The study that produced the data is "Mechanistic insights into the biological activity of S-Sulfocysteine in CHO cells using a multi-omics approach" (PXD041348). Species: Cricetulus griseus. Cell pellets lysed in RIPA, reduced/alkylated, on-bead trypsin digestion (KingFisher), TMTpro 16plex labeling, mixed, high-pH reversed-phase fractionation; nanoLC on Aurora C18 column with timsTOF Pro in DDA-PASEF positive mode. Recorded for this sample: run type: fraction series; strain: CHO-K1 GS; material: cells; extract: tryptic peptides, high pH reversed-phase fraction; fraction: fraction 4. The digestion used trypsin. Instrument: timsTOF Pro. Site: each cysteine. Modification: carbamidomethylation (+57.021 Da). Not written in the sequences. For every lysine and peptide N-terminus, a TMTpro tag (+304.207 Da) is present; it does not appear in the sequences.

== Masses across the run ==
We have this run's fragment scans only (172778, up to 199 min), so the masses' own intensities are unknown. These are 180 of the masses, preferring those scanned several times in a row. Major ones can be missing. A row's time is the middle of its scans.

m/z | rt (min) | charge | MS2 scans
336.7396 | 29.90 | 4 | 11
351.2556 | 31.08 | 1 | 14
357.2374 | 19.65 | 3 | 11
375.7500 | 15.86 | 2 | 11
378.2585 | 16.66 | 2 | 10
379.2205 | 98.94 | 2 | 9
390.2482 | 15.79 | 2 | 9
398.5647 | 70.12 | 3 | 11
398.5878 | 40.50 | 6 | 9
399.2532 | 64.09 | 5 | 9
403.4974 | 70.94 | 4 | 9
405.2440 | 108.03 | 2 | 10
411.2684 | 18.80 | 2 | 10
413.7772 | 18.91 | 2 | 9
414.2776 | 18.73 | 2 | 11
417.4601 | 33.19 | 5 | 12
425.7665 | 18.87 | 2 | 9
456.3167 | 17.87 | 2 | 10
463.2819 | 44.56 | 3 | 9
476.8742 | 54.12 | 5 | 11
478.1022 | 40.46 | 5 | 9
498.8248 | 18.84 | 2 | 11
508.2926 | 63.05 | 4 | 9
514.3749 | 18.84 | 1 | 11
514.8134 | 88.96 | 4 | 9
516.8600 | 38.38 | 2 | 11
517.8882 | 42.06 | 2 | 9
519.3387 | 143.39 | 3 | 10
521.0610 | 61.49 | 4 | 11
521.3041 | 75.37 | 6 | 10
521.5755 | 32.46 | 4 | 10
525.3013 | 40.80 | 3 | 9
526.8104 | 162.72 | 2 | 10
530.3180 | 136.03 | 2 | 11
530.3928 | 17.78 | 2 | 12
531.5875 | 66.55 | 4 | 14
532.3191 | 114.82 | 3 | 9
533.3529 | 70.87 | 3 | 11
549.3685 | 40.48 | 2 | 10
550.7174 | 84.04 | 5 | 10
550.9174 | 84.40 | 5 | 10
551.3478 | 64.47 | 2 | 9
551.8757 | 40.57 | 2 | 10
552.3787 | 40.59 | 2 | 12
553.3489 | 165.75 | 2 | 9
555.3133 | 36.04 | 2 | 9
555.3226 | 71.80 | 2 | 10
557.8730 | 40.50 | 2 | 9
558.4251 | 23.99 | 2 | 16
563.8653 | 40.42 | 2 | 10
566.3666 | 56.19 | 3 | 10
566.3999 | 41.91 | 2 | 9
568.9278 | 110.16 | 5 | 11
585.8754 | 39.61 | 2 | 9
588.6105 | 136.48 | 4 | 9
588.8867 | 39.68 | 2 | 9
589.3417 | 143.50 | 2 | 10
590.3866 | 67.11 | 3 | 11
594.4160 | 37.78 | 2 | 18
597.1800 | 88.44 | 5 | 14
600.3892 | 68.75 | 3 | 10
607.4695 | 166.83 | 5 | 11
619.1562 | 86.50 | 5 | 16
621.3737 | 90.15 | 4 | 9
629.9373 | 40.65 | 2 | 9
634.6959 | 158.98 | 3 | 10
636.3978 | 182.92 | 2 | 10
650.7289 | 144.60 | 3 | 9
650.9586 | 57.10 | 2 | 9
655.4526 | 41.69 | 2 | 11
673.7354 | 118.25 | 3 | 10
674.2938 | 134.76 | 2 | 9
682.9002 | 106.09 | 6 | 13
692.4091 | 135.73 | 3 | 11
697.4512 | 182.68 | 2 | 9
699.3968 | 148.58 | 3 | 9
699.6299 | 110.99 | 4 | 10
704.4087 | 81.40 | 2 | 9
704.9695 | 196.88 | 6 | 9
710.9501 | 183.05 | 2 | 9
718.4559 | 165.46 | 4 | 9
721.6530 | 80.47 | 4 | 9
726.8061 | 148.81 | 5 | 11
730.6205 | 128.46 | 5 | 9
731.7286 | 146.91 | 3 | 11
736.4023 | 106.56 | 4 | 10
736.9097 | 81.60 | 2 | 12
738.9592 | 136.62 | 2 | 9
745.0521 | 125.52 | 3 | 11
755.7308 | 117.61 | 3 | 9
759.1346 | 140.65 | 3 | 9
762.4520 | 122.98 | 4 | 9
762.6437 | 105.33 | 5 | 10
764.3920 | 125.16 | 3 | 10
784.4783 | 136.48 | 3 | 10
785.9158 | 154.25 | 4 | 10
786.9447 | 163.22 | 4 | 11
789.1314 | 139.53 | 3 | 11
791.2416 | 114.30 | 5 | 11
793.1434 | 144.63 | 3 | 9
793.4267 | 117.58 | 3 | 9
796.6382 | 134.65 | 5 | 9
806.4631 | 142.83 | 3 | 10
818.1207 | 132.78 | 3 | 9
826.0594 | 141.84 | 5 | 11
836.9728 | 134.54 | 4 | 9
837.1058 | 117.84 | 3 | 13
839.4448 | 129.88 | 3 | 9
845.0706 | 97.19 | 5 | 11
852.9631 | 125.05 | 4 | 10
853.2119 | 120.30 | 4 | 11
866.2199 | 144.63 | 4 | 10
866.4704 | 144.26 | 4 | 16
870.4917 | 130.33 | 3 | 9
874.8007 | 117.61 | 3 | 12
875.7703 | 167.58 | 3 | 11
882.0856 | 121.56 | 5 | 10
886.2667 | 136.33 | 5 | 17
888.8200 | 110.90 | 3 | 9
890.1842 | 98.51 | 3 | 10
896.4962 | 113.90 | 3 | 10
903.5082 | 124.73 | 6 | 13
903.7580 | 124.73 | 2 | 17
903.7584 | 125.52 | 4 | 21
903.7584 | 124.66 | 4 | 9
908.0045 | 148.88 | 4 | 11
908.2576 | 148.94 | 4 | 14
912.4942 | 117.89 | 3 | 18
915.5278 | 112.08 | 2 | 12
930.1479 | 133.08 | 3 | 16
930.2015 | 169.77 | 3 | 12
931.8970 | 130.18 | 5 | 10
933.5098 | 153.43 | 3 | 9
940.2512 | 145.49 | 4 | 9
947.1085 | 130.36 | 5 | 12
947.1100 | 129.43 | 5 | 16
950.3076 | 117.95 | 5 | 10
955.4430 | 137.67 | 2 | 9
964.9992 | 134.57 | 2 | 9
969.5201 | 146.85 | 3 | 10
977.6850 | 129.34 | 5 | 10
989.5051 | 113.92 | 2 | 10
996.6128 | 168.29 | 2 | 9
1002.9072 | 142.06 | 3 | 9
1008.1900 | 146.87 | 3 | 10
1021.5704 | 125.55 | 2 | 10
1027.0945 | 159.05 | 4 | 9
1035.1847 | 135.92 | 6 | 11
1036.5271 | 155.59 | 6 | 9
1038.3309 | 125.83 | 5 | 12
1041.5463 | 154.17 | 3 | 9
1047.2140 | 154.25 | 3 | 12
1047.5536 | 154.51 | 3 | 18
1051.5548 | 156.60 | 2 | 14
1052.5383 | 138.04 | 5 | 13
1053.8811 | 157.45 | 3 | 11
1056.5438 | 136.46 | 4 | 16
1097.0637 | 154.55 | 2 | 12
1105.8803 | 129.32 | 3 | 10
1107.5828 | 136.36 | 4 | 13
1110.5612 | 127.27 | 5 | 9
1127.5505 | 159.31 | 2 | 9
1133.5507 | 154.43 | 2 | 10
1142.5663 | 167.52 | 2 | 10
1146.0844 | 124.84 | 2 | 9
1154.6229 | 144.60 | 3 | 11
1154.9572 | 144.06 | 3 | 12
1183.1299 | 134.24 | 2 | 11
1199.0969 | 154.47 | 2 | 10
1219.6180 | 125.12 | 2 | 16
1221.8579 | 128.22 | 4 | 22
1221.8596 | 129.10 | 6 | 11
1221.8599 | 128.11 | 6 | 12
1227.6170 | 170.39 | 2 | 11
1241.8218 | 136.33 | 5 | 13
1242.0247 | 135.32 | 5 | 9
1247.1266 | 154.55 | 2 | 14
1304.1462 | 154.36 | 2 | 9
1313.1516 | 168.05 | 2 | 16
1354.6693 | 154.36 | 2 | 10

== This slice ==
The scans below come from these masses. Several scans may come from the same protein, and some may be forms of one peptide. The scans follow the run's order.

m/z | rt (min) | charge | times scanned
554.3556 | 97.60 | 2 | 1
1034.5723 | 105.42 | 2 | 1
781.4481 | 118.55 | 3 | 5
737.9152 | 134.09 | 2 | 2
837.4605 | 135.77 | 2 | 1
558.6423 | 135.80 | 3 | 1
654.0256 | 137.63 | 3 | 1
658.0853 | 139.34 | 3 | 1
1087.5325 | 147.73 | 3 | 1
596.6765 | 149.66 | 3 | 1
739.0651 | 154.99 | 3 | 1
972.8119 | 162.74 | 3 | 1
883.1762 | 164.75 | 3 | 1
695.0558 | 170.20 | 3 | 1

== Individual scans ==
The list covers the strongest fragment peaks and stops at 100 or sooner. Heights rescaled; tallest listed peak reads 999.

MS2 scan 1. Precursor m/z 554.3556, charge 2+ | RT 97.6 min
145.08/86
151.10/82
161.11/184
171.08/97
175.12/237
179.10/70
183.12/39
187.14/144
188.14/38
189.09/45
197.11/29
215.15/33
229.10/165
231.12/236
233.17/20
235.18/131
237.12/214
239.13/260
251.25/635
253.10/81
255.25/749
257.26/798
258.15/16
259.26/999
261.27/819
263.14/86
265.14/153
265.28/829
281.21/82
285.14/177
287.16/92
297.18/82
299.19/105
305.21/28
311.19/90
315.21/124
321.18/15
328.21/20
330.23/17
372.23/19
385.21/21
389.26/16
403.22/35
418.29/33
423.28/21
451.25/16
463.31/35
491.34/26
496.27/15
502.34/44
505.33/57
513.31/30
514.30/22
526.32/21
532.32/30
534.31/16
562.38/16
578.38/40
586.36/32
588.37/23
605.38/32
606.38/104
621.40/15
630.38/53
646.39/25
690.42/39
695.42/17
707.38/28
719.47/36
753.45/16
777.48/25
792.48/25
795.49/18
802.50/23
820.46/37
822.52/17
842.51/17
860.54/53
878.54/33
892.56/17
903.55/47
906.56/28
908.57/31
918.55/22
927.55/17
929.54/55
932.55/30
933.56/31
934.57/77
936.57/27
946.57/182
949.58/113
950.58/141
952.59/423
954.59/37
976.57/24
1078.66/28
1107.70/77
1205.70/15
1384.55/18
Assignments: 175.12 is y1, 606.38 is b3, 505.33 is b2, 502.34 is y4, 578.38 is a3, 690.42 is y6, 719.47 is b4, 418.29 is b1, 586.36 is y5-17, 588.37 is b3-18, 802.50 is b5-18, 372.23 is y3-17
Proposed sequence: LSTLTLR, fairly confident
Source protein: Protein deacetylase HDAC6 (Hdac6, A0A8C2LUI2)

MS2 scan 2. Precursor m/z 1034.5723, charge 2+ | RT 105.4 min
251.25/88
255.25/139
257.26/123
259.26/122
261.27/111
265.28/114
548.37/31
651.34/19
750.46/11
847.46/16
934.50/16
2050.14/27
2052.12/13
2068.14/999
Assignments: 2068.14 is p, 548.37 is y2, 651.34 is b3, 934.50 is b6, 847.46 is b5, 750.46 is y4
Proposed sequence: MTNPVSPMGVTTPK, fairly confident
Source protein: Protein deacetylase HDAC6 (Hdac6, A0A8C2LUI2)

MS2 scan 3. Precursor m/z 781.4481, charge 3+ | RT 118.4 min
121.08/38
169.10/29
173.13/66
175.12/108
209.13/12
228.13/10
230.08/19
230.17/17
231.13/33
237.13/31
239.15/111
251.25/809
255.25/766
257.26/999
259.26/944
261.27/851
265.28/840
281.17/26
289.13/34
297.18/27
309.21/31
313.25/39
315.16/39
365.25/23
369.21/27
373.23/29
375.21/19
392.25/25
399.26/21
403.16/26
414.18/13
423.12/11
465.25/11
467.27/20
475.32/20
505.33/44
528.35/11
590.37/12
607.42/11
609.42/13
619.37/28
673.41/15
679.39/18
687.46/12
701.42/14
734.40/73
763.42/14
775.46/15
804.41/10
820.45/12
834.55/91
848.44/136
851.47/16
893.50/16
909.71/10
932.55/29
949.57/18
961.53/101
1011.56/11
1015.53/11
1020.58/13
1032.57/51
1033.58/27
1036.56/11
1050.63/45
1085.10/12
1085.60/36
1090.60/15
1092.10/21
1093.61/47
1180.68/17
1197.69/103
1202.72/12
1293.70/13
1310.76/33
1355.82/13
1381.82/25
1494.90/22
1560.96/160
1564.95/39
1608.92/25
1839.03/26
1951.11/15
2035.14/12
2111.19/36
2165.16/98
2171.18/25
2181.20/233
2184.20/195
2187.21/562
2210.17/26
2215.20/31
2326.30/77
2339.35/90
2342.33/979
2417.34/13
Assignments: 2342.33 is p, 848.44 is b5, 175.12 is y1, 1197.69 is y7, 961.53 is b6, 834.55 is y4, 734.40 is b4, 1032.57 is b7, 1050.63 is y6, 505.33 is b2, 1310.76 is y8, 932.55 is y5-17, 619.37 is b3, 1033.58 is y6-17, 1381.82 is y9, 392.25 is b1, 1608.92 is y11, 1494.90 is y10, 949.57 is y5, 1180.68 is y7-17, 1951.11 is y14, 775.46 is p-18(3+), 820.45 is a5, 607.42 is y2, 1015.53 is b7-17
Proposed sequence: SINDNIAIFTDVQKR, fairly confident
Source protein: Cytoskeleton-associated protein 4 isoform X2 (Ckap4, A0A9J7F639)

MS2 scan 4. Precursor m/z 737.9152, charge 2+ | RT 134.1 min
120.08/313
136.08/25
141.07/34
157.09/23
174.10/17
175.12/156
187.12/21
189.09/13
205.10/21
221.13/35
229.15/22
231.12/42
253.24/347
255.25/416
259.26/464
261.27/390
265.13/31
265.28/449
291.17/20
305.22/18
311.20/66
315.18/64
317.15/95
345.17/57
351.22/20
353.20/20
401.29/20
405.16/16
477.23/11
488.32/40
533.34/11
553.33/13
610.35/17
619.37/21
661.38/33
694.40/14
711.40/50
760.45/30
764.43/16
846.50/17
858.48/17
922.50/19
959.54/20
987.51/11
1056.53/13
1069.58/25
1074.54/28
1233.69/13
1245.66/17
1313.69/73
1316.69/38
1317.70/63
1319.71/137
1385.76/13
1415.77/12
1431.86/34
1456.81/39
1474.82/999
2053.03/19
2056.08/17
Assignments: 1474.82 is p, 120.08 is imm. F, 175.12 is y1, 711.40 is b4, 488.32 is y4, 1074.54 is b7, 1069.58 is y9, 401.29 is y3, 922.50 is y8, 305.22 is whole tag, 610.35 is b3, 858.48 is b5, 764.43 is y6, 1056.53 is b7-18, 553.33 is b2, 987.51 is b6
Proposed sequence: TFGTFESILR, fairly confident
Source protein: Cytoskeleton-associated protein 4 isoform X2 (Ckap4, A0A9J7F639)

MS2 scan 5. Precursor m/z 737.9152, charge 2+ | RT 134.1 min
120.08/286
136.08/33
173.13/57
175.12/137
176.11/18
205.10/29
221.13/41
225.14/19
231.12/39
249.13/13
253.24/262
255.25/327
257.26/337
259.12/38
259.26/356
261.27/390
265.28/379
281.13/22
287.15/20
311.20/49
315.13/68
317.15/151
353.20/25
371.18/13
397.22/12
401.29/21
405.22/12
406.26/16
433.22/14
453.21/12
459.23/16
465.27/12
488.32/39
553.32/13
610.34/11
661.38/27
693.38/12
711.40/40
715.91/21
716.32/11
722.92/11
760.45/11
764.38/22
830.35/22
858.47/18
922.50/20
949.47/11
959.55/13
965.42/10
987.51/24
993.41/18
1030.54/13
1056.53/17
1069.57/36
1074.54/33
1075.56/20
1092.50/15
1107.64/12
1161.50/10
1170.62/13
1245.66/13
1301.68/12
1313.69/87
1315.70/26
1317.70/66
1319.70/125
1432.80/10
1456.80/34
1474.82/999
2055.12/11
Same precursor as scan 4 and at about the same time. Shared peaks include scan 4's b5, b6, b7, y1, y3, y4, y8 and y9.
Assignments: 1474.82 is p, 120.08 is imm. F, 175.12 is y1, 711.40 is b4, 488.32 is y4, 1069.57 is y9, 1074.54 is b7, 987.51 is b6, 401.29 is y3, 922.50 is y8, 858.47 is b5, 1056.53 is b7-18, 406.26 is b1
Proposed sequence: TFGTFESILR, fairly confident
Source protein: Cytoskeleton-associated protein 4 isoform X2 (Ckap4, A0A9J7F639)

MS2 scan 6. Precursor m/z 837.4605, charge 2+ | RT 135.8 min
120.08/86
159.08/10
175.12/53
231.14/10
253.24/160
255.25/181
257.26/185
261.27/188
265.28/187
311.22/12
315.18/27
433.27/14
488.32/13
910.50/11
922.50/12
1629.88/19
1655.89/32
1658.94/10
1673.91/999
Compared with scan 4, the neutral mass is about 199.09 Da heavier. The peaks in common include that scan's y1, y4 and y8. Moved by the same mass: that scan's b4 to 910.50 (b6 here).
Assignments: 1673.91 is p, 120.08 is imm. F, 175.12 is y1, 433.27 is b1, 488.32 is y4, 922.50 is y8, 910.50 is b6
Proposed sequence: QATFGTFESILR, fairly confident
Source protein: Cytoskeleton-associated protein 4 isoform X2 (Ckap4, A0A9J7F639)

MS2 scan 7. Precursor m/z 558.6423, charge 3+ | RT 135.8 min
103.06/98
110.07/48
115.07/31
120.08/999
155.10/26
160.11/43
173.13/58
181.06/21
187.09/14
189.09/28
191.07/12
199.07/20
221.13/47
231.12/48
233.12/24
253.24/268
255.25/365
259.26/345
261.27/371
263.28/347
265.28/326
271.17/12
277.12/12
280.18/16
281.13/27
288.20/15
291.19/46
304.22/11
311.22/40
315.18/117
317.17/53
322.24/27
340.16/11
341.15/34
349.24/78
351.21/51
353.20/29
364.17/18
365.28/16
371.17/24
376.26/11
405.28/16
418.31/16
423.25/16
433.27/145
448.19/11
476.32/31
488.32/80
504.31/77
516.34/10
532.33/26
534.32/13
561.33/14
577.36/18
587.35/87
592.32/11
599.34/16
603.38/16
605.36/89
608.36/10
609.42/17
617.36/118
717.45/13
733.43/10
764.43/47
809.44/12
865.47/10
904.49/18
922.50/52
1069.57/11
The same neutral mass as scan 6, at another charge and at about the same time. Recurring here: scan 6's b1, y4 and y8.
Assignments: 120.08 is imm. F, 433.27 is b1, 617.36 is y5, 605.36 is b3, 587.35 is b3-18, 488.32 is y4, 504.31 is b2, 922.50 is y8, 764.43 is y6, 476.32 is a2, 904.49 is y8-18, 577.36 is a3, 599.34 is y5-18, 405.28 is a1, 288.20 is y2, 271.17 is y2-17, 809.44 is b5, 1069.57 is y9, 865.47 is y7
Proposed sequence: QATFGTFESILR, confident
Source protein: Cytoskeleton-associated protein 4 isoform X2 (Ckap4, A0A9J7F639)

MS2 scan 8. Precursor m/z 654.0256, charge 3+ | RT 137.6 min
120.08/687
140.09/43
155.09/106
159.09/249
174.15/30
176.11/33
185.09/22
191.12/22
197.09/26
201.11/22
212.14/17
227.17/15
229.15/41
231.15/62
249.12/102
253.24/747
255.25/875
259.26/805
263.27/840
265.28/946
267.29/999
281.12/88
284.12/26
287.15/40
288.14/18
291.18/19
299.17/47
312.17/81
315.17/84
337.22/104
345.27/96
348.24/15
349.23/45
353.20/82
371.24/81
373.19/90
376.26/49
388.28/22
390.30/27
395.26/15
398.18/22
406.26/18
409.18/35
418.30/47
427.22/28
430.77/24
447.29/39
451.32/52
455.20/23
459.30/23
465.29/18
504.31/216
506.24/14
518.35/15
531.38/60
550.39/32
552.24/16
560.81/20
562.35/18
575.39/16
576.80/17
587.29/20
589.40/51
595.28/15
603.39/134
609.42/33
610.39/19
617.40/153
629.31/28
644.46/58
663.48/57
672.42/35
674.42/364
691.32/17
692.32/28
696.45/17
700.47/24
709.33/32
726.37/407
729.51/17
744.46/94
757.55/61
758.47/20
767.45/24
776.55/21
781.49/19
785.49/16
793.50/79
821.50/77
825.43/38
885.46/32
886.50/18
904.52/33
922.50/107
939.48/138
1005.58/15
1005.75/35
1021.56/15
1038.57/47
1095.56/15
Assignments: 120.08 is imm. F, 726.37 is y6, 674.42 is b5, 159.09 is imm. W, 504.31 is b3, 617.40 is b4, 939.48 is y8, 315.17 is y5(2+), 312.17 is y3-17, 821.50 is b6, 589.40 is a4, 376.26 is b1, 447.29 is b2, 825.43 is y7, 904.52 is b7-18, 709.33 is y6-17, 629.31 is y5, 455.20 is int. PWNG, 398.18 is int. PWN
Proposed sequence: AAGIGFTVNVPWNGPR, confident
Source protein: Protein deacetylase HDAC6 (Hdac6, A0A8C2LUI2)

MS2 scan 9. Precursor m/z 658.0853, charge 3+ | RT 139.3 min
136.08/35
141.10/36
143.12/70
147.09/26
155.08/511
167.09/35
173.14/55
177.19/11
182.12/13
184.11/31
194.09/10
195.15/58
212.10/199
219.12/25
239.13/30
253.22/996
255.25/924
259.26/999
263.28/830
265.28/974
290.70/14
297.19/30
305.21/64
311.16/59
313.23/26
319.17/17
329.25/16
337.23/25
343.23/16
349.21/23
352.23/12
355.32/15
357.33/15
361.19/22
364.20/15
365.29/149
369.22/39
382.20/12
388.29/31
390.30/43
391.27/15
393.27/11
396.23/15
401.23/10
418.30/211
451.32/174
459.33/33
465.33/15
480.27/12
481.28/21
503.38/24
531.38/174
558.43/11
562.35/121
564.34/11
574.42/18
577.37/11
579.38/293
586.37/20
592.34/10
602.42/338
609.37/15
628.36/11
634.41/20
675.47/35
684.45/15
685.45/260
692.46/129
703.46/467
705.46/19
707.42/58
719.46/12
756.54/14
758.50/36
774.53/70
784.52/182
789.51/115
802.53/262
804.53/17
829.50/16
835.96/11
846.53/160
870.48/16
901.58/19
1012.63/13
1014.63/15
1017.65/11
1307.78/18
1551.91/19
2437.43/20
Assignments: 703.46 is b4, 602.42 is b3, 579.38 is y2, 802.53 is b5, 685.45 is b4-18, 418.30 is b1, 212.10 is int. PGG, 784.52 is b5-18, 451.32 is y1, 531.38 is b2, 846.53 is y5, 692.46 is y3, 562.35 is y2-17, 789.51 is y4, 774.53 is a5, 305.21 is whole tag, 390.30 is a1, 675.47 is a4, 503.38 is a2, 574.42 is a3, 829.50 is y5-17, 396.23 is int. GPIQ, 382.20 is int. PGGLG
Proposed sequence: LLATVPGGLGPIQK, confident
Source protein: T-complex protein 11-like protein 1 (I79_003021, G3GYX3)

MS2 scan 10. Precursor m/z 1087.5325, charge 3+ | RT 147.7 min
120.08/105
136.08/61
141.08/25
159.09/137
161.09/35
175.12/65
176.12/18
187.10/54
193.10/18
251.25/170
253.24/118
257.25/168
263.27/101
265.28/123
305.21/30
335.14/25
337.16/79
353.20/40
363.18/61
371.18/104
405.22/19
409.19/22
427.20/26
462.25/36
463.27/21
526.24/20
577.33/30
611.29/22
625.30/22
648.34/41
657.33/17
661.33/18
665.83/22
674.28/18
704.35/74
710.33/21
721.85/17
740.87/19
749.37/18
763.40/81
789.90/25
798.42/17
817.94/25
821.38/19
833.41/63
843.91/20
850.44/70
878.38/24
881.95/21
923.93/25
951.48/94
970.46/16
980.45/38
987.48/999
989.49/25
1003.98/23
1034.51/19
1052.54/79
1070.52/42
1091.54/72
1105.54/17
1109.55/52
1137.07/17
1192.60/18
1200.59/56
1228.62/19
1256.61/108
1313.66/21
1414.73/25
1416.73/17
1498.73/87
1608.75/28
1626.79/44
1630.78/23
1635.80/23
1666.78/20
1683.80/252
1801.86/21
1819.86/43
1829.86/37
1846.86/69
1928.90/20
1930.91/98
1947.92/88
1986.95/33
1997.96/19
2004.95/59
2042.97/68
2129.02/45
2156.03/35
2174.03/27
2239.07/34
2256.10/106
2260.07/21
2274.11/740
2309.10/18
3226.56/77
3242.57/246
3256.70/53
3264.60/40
Assignments: 987.48 is y8, 2274.11 is b19, 1683.80 is b14, 159.09 is imm. W, 1256.61 is b9, 2256.10 is b19-18, 120.08 is imm. F, 1930.91 is b16-17, 951.48 is b6, 1947.92 is b16, 1498.73 is b12, 763.40 is b4, 1052.54 is b7, 704.35 is y6, 1091.54 is b8-18, 850.44 is b5, 1846.86 is b15, 2042.97 is b17-18, 175.12 is y1, 833.41 is b5-17, 363.18 is y3, 136.08 is imm. Y, 2004.95 is y18, 1200.59 is y10, 1109.55 is b8, 1626.79 is b13, 1819.86 is y16, 1829.86 is b15-17, 462.25 is y4, 1986.95 is y18-18, 577.33 is b3, 1608.75 is b13-18, 1414.73 is y12, 881.95 is y15(2+), 1801.86 is y16-18, 1313.66 is b10, 526.24 is int. PWNQ, 1666.78 is b14-17, 1034.51 is b7-18, 1228.62 is a9, 970.46 is y8-17
Proposed sequence: ASNWSTTGFGQGQGYTINVPWNQVGMR, confident
Source protein: Protein deacetylase HDAC6 (Hdac6, A0A8C2LUI2)

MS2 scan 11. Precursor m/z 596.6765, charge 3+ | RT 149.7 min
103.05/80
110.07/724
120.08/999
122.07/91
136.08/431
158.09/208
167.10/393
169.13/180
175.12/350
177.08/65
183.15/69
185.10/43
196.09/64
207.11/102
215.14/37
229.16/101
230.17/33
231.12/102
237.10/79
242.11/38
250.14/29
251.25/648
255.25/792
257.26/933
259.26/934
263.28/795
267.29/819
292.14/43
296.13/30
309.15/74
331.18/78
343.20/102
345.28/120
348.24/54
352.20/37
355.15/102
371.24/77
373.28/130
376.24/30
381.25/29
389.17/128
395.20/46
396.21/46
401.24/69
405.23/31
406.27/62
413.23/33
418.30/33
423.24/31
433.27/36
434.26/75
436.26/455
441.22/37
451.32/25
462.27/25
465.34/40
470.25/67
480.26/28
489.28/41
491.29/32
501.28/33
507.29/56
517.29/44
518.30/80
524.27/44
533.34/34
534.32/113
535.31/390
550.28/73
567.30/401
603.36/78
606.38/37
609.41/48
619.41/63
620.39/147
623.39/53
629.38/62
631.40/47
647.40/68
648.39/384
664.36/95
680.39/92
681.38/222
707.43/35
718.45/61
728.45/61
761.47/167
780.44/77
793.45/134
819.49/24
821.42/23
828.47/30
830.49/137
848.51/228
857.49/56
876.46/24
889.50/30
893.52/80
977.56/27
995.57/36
Assignments: 120.08 is imm. F, 110.07 is imm. H, 567.30 is y5, 535.31 is b2, 648.39 is b3, 175.12 is y1, 848.51 is b5, 158.09 is y1-17, 761.47 is b4, 620.39 is a3, 830.49 is b5-18, 207.11 is y3(2+), 680.39 is y6, 434.26 is b1, 550.28 is y5-17, 470.25 is y4, 517.29 is b2-18, 292.14 is int. PGH, 995.57 is b6, 413.23 is y3, 296.13 is int. GHT, 381.25 is int. LLPG, 977.56 is b6-18
Proposed sequence: ETLLSFLLPGHTR, fairly confident
Source protein: T-complex protein 11-like protein 1 (I79_003021, G3GYX3)

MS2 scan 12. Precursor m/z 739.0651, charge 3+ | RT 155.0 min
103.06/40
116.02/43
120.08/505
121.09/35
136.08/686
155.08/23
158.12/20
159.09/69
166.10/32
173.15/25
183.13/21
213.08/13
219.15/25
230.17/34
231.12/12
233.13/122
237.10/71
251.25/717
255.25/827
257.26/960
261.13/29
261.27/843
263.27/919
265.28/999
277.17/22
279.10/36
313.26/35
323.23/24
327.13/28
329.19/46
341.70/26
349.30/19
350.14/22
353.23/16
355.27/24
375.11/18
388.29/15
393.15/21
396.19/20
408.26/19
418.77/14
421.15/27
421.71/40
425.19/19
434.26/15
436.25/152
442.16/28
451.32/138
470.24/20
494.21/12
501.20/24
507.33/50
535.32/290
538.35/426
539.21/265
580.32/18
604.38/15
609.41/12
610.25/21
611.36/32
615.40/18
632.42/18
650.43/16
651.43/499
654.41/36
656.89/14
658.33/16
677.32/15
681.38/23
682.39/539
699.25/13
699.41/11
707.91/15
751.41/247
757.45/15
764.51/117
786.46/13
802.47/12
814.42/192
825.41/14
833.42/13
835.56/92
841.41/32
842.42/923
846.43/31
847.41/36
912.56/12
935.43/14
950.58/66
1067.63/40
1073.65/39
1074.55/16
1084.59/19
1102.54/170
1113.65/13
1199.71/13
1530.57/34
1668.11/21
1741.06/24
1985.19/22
Assignments: 842.42 is b4, 136.08 is imm. Y, 682.39 is b3, 120.08 is imm. F, 651.43 is y3, 538.35 is y2, 535.32 is b2, 539.21 is int. PYYD, 814.42 is a4, 1102.54 is b6, 436.25 is b1, 451.32 is y1, 764.51 is y4, 835.56 is y5, 950.58 is y6, 507.33 is a2, 121.09 is imm. F iso1, 442.16 is int. YYD, 421.15 is int. CPY, 610.25 is int. PYYDA, 1074.55 is a6, 1113.65 is y7
Proposed sequence: MVFCPYYDAILSK, confident
Source protein: T-complex protein 11-like protein 1 (I79_003021, G3GYX3)

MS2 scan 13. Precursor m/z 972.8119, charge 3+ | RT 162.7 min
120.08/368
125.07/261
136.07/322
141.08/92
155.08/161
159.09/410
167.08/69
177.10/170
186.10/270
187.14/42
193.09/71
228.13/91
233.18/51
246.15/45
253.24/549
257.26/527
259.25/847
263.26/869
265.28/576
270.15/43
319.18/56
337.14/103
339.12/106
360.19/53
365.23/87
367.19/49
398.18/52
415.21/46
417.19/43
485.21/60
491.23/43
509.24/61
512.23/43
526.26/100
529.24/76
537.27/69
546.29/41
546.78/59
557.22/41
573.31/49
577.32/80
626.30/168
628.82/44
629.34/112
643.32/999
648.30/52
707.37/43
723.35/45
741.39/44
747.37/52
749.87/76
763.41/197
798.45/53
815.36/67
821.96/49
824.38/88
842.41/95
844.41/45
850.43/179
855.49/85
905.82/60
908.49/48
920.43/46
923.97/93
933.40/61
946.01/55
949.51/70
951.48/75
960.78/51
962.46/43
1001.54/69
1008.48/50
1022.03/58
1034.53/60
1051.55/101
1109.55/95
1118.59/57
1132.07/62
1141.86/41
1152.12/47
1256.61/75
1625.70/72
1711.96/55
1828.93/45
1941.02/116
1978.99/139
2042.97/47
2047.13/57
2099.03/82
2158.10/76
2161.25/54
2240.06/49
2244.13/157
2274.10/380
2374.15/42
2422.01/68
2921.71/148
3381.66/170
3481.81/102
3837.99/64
Compared with scan 10, this peptide measures about 344.16 Da lighter. The peaks in common include scan 10's b3, b4, b5, b6, b8, b9 and b19. Shifted by that mass: scan 10's y6 to 360.19 (y3 here), y8 to 643.32 (y5 here).
Assignments: 643.32 is y5, 159.09 is imm. W, 2274.10 is b19, 120.08 is imm. F, 136.07 is imm. Y, 763.41 is b4, 850.43 is b5, 626.30 is y5-17, 1109.55 is b8, 228.13 is y2-18, 577.32 is b3, 529.24 is y4-17, 1256.61 is b9, 951.48 is b6, 1034.53 is b7-18, 360.19 is y3, 398.18 is int. PWN, 2042.97 is b17-18, 246.15 is y2
Proposed sequence: ASNWSTTGFGQGQGYTINVPWNQV, fairly confident
Source protein: Protein deacetylase HDAC6 (Hdac6, A0A8C2LUI2)

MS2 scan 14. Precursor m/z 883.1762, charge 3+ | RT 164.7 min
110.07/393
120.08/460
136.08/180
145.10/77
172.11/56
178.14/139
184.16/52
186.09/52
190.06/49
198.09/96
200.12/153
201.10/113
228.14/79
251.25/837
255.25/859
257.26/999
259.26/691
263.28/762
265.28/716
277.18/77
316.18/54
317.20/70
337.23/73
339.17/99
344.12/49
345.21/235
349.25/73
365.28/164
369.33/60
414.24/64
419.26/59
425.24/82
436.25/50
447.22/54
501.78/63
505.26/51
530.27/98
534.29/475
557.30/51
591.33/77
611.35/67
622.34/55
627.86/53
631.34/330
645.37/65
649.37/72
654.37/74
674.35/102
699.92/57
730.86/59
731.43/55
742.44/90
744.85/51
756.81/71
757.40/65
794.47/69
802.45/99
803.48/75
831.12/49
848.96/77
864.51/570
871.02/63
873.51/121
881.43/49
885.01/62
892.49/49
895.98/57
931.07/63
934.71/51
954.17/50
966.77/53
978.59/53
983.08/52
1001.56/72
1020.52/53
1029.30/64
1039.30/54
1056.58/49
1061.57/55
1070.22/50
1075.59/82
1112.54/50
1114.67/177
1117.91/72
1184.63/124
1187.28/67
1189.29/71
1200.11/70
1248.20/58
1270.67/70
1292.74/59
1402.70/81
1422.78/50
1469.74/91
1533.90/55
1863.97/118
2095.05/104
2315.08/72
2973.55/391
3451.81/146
Assignments: 864.51 is y7, 110.07 is imm. H, 1114.67 is b8, 873.51 is b6, 654.37 is y5, 1001.56 is b7, 1292.74 is y11, 1533.90 is y13, 731.43 is b4
Proposed sequence: QQLGAAQILQSDLLPILTQHR, fairly confident
Source protein: Protein timeless-like (I79_013483, G3HRN7)

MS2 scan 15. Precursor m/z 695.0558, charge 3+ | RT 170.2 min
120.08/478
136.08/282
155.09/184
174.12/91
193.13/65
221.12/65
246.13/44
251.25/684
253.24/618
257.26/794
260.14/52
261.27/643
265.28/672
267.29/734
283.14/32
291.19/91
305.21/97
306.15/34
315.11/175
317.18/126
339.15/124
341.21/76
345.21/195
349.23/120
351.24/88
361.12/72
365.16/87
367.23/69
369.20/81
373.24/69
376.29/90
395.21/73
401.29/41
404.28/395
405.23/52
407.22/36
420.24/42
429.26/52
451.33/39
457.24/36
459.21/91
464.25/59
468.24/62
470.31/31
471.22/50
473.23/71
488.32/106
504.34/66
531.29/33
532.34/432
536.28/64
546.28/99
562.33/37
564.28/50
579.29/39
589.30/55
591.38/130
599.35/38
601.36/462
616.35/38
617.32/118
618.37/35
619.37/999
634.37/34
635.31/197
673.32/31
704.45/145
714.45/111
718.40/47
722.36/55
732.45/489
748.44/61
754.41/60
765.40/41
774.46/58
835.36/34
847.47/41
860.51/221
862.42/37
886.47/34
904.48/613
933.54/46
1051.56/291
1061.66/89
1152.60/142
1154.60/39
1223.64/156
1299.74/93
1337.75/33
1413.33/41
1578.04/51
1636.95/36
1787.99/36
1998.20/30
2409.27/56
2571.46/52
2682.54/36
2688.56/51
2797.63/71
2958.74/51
Assignments: 619.37 is b3, 904.48 is y8, 732.45 is b4, 120.08 is imm. F, 601.36 is b3-18, 532.34 is b2, 404.28 is b1, 1051.56 is y9, 860.51 is b5, 1223.64 is y11, 1152.60 is y10, 591.38 is a3, 714.45 is b4-18, 488.32 is y4, 305.21 is whole tag, 376.29 is a1, 504.34 is a2, 847.47 is y7, 401.29 is y3, 599.35 is y5-18, 457.24 is int. QSLQ, 886.47 is y8-18, 470.31 is y4-18
Proposed sequence: VQSLQATFGT[Dehydrated]FESILR, tentative; or VQSLQATFGTFE[Dehydrated]SILR, tentative
Source protein: Cytoskeleton-associated protein 4 isoform X2 (Ckap4, A0A9J7F639)

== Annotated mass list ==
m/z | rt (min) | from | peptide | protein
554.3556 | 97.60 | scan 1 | LSTLTLR | Hdac6
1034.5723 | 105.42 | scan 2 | MTNPVSPMGVTTPK | Hdac6
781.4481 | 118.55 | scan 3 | SINDNIAIFTDVQKR | Ckap4
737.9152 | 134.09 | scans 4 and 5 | TFGTFESILR | Ckap4
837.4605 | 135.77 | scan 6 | QATFGTFESILR | Ckap4
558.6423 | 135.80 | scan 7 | QATFGTFESILR | Ckap4
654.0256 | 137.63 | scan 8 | AAGIGFTVNVPWNGPR | Hdac6
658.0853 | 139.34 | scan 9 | LLATVPGGLGPIQK | T-complex protein 11-like protein 1 (G3GYX3)
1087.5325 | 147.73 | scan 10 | ASNWSTTGFGQGQGYTINVPWNQVGMR | Hdac6
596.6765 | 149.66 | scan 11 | ETLLSFLLPGHTR | T-complex protein 11-like protein 1 (G3GYX3)
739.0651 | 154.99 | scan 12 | MVFCPYYDAILSK | T-complex protein 11-like protein 1 (G3GYX3)
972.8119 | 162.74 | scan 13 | ASNWSTTGFGQGQGYTINVPWNQV | Hdac6
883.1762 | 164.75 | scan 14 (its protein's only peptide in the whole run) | QQLGAAQILQSDLLPILTQHR | Protein timeless-like (G3HRN7) (rests on one peptide)
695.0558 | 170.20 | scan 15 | VQSLQATFGT[Dehydrated]FESILR (site uncertain) | Ckap4

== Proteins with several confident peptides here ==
- Scans 1, 2, 8, 10 and 13: 5 peptides of Protein deacetylase HDAC6 (Hdac6, A0A8C2LUI2). These scans cover residues 301-327, 706-721, 864-877 and 990-996 of its 1148 residues.
- Scans 3, 4, 5, 6, 7 and 15: 4 peptides of Cytoskeleton-associated protein 4 isoform X2 (Ckap4, A0A9J7F639). These scans cover residues 141-156 and 226-240 of its 573 residues.
- Scans 9, 11 and 12: 3 peptides of T-complex protein 11-like protein 1 (I79_003021, G3GYX3). These scans cover residues 416-428, 738-751 and 769-781 of its 786 residues.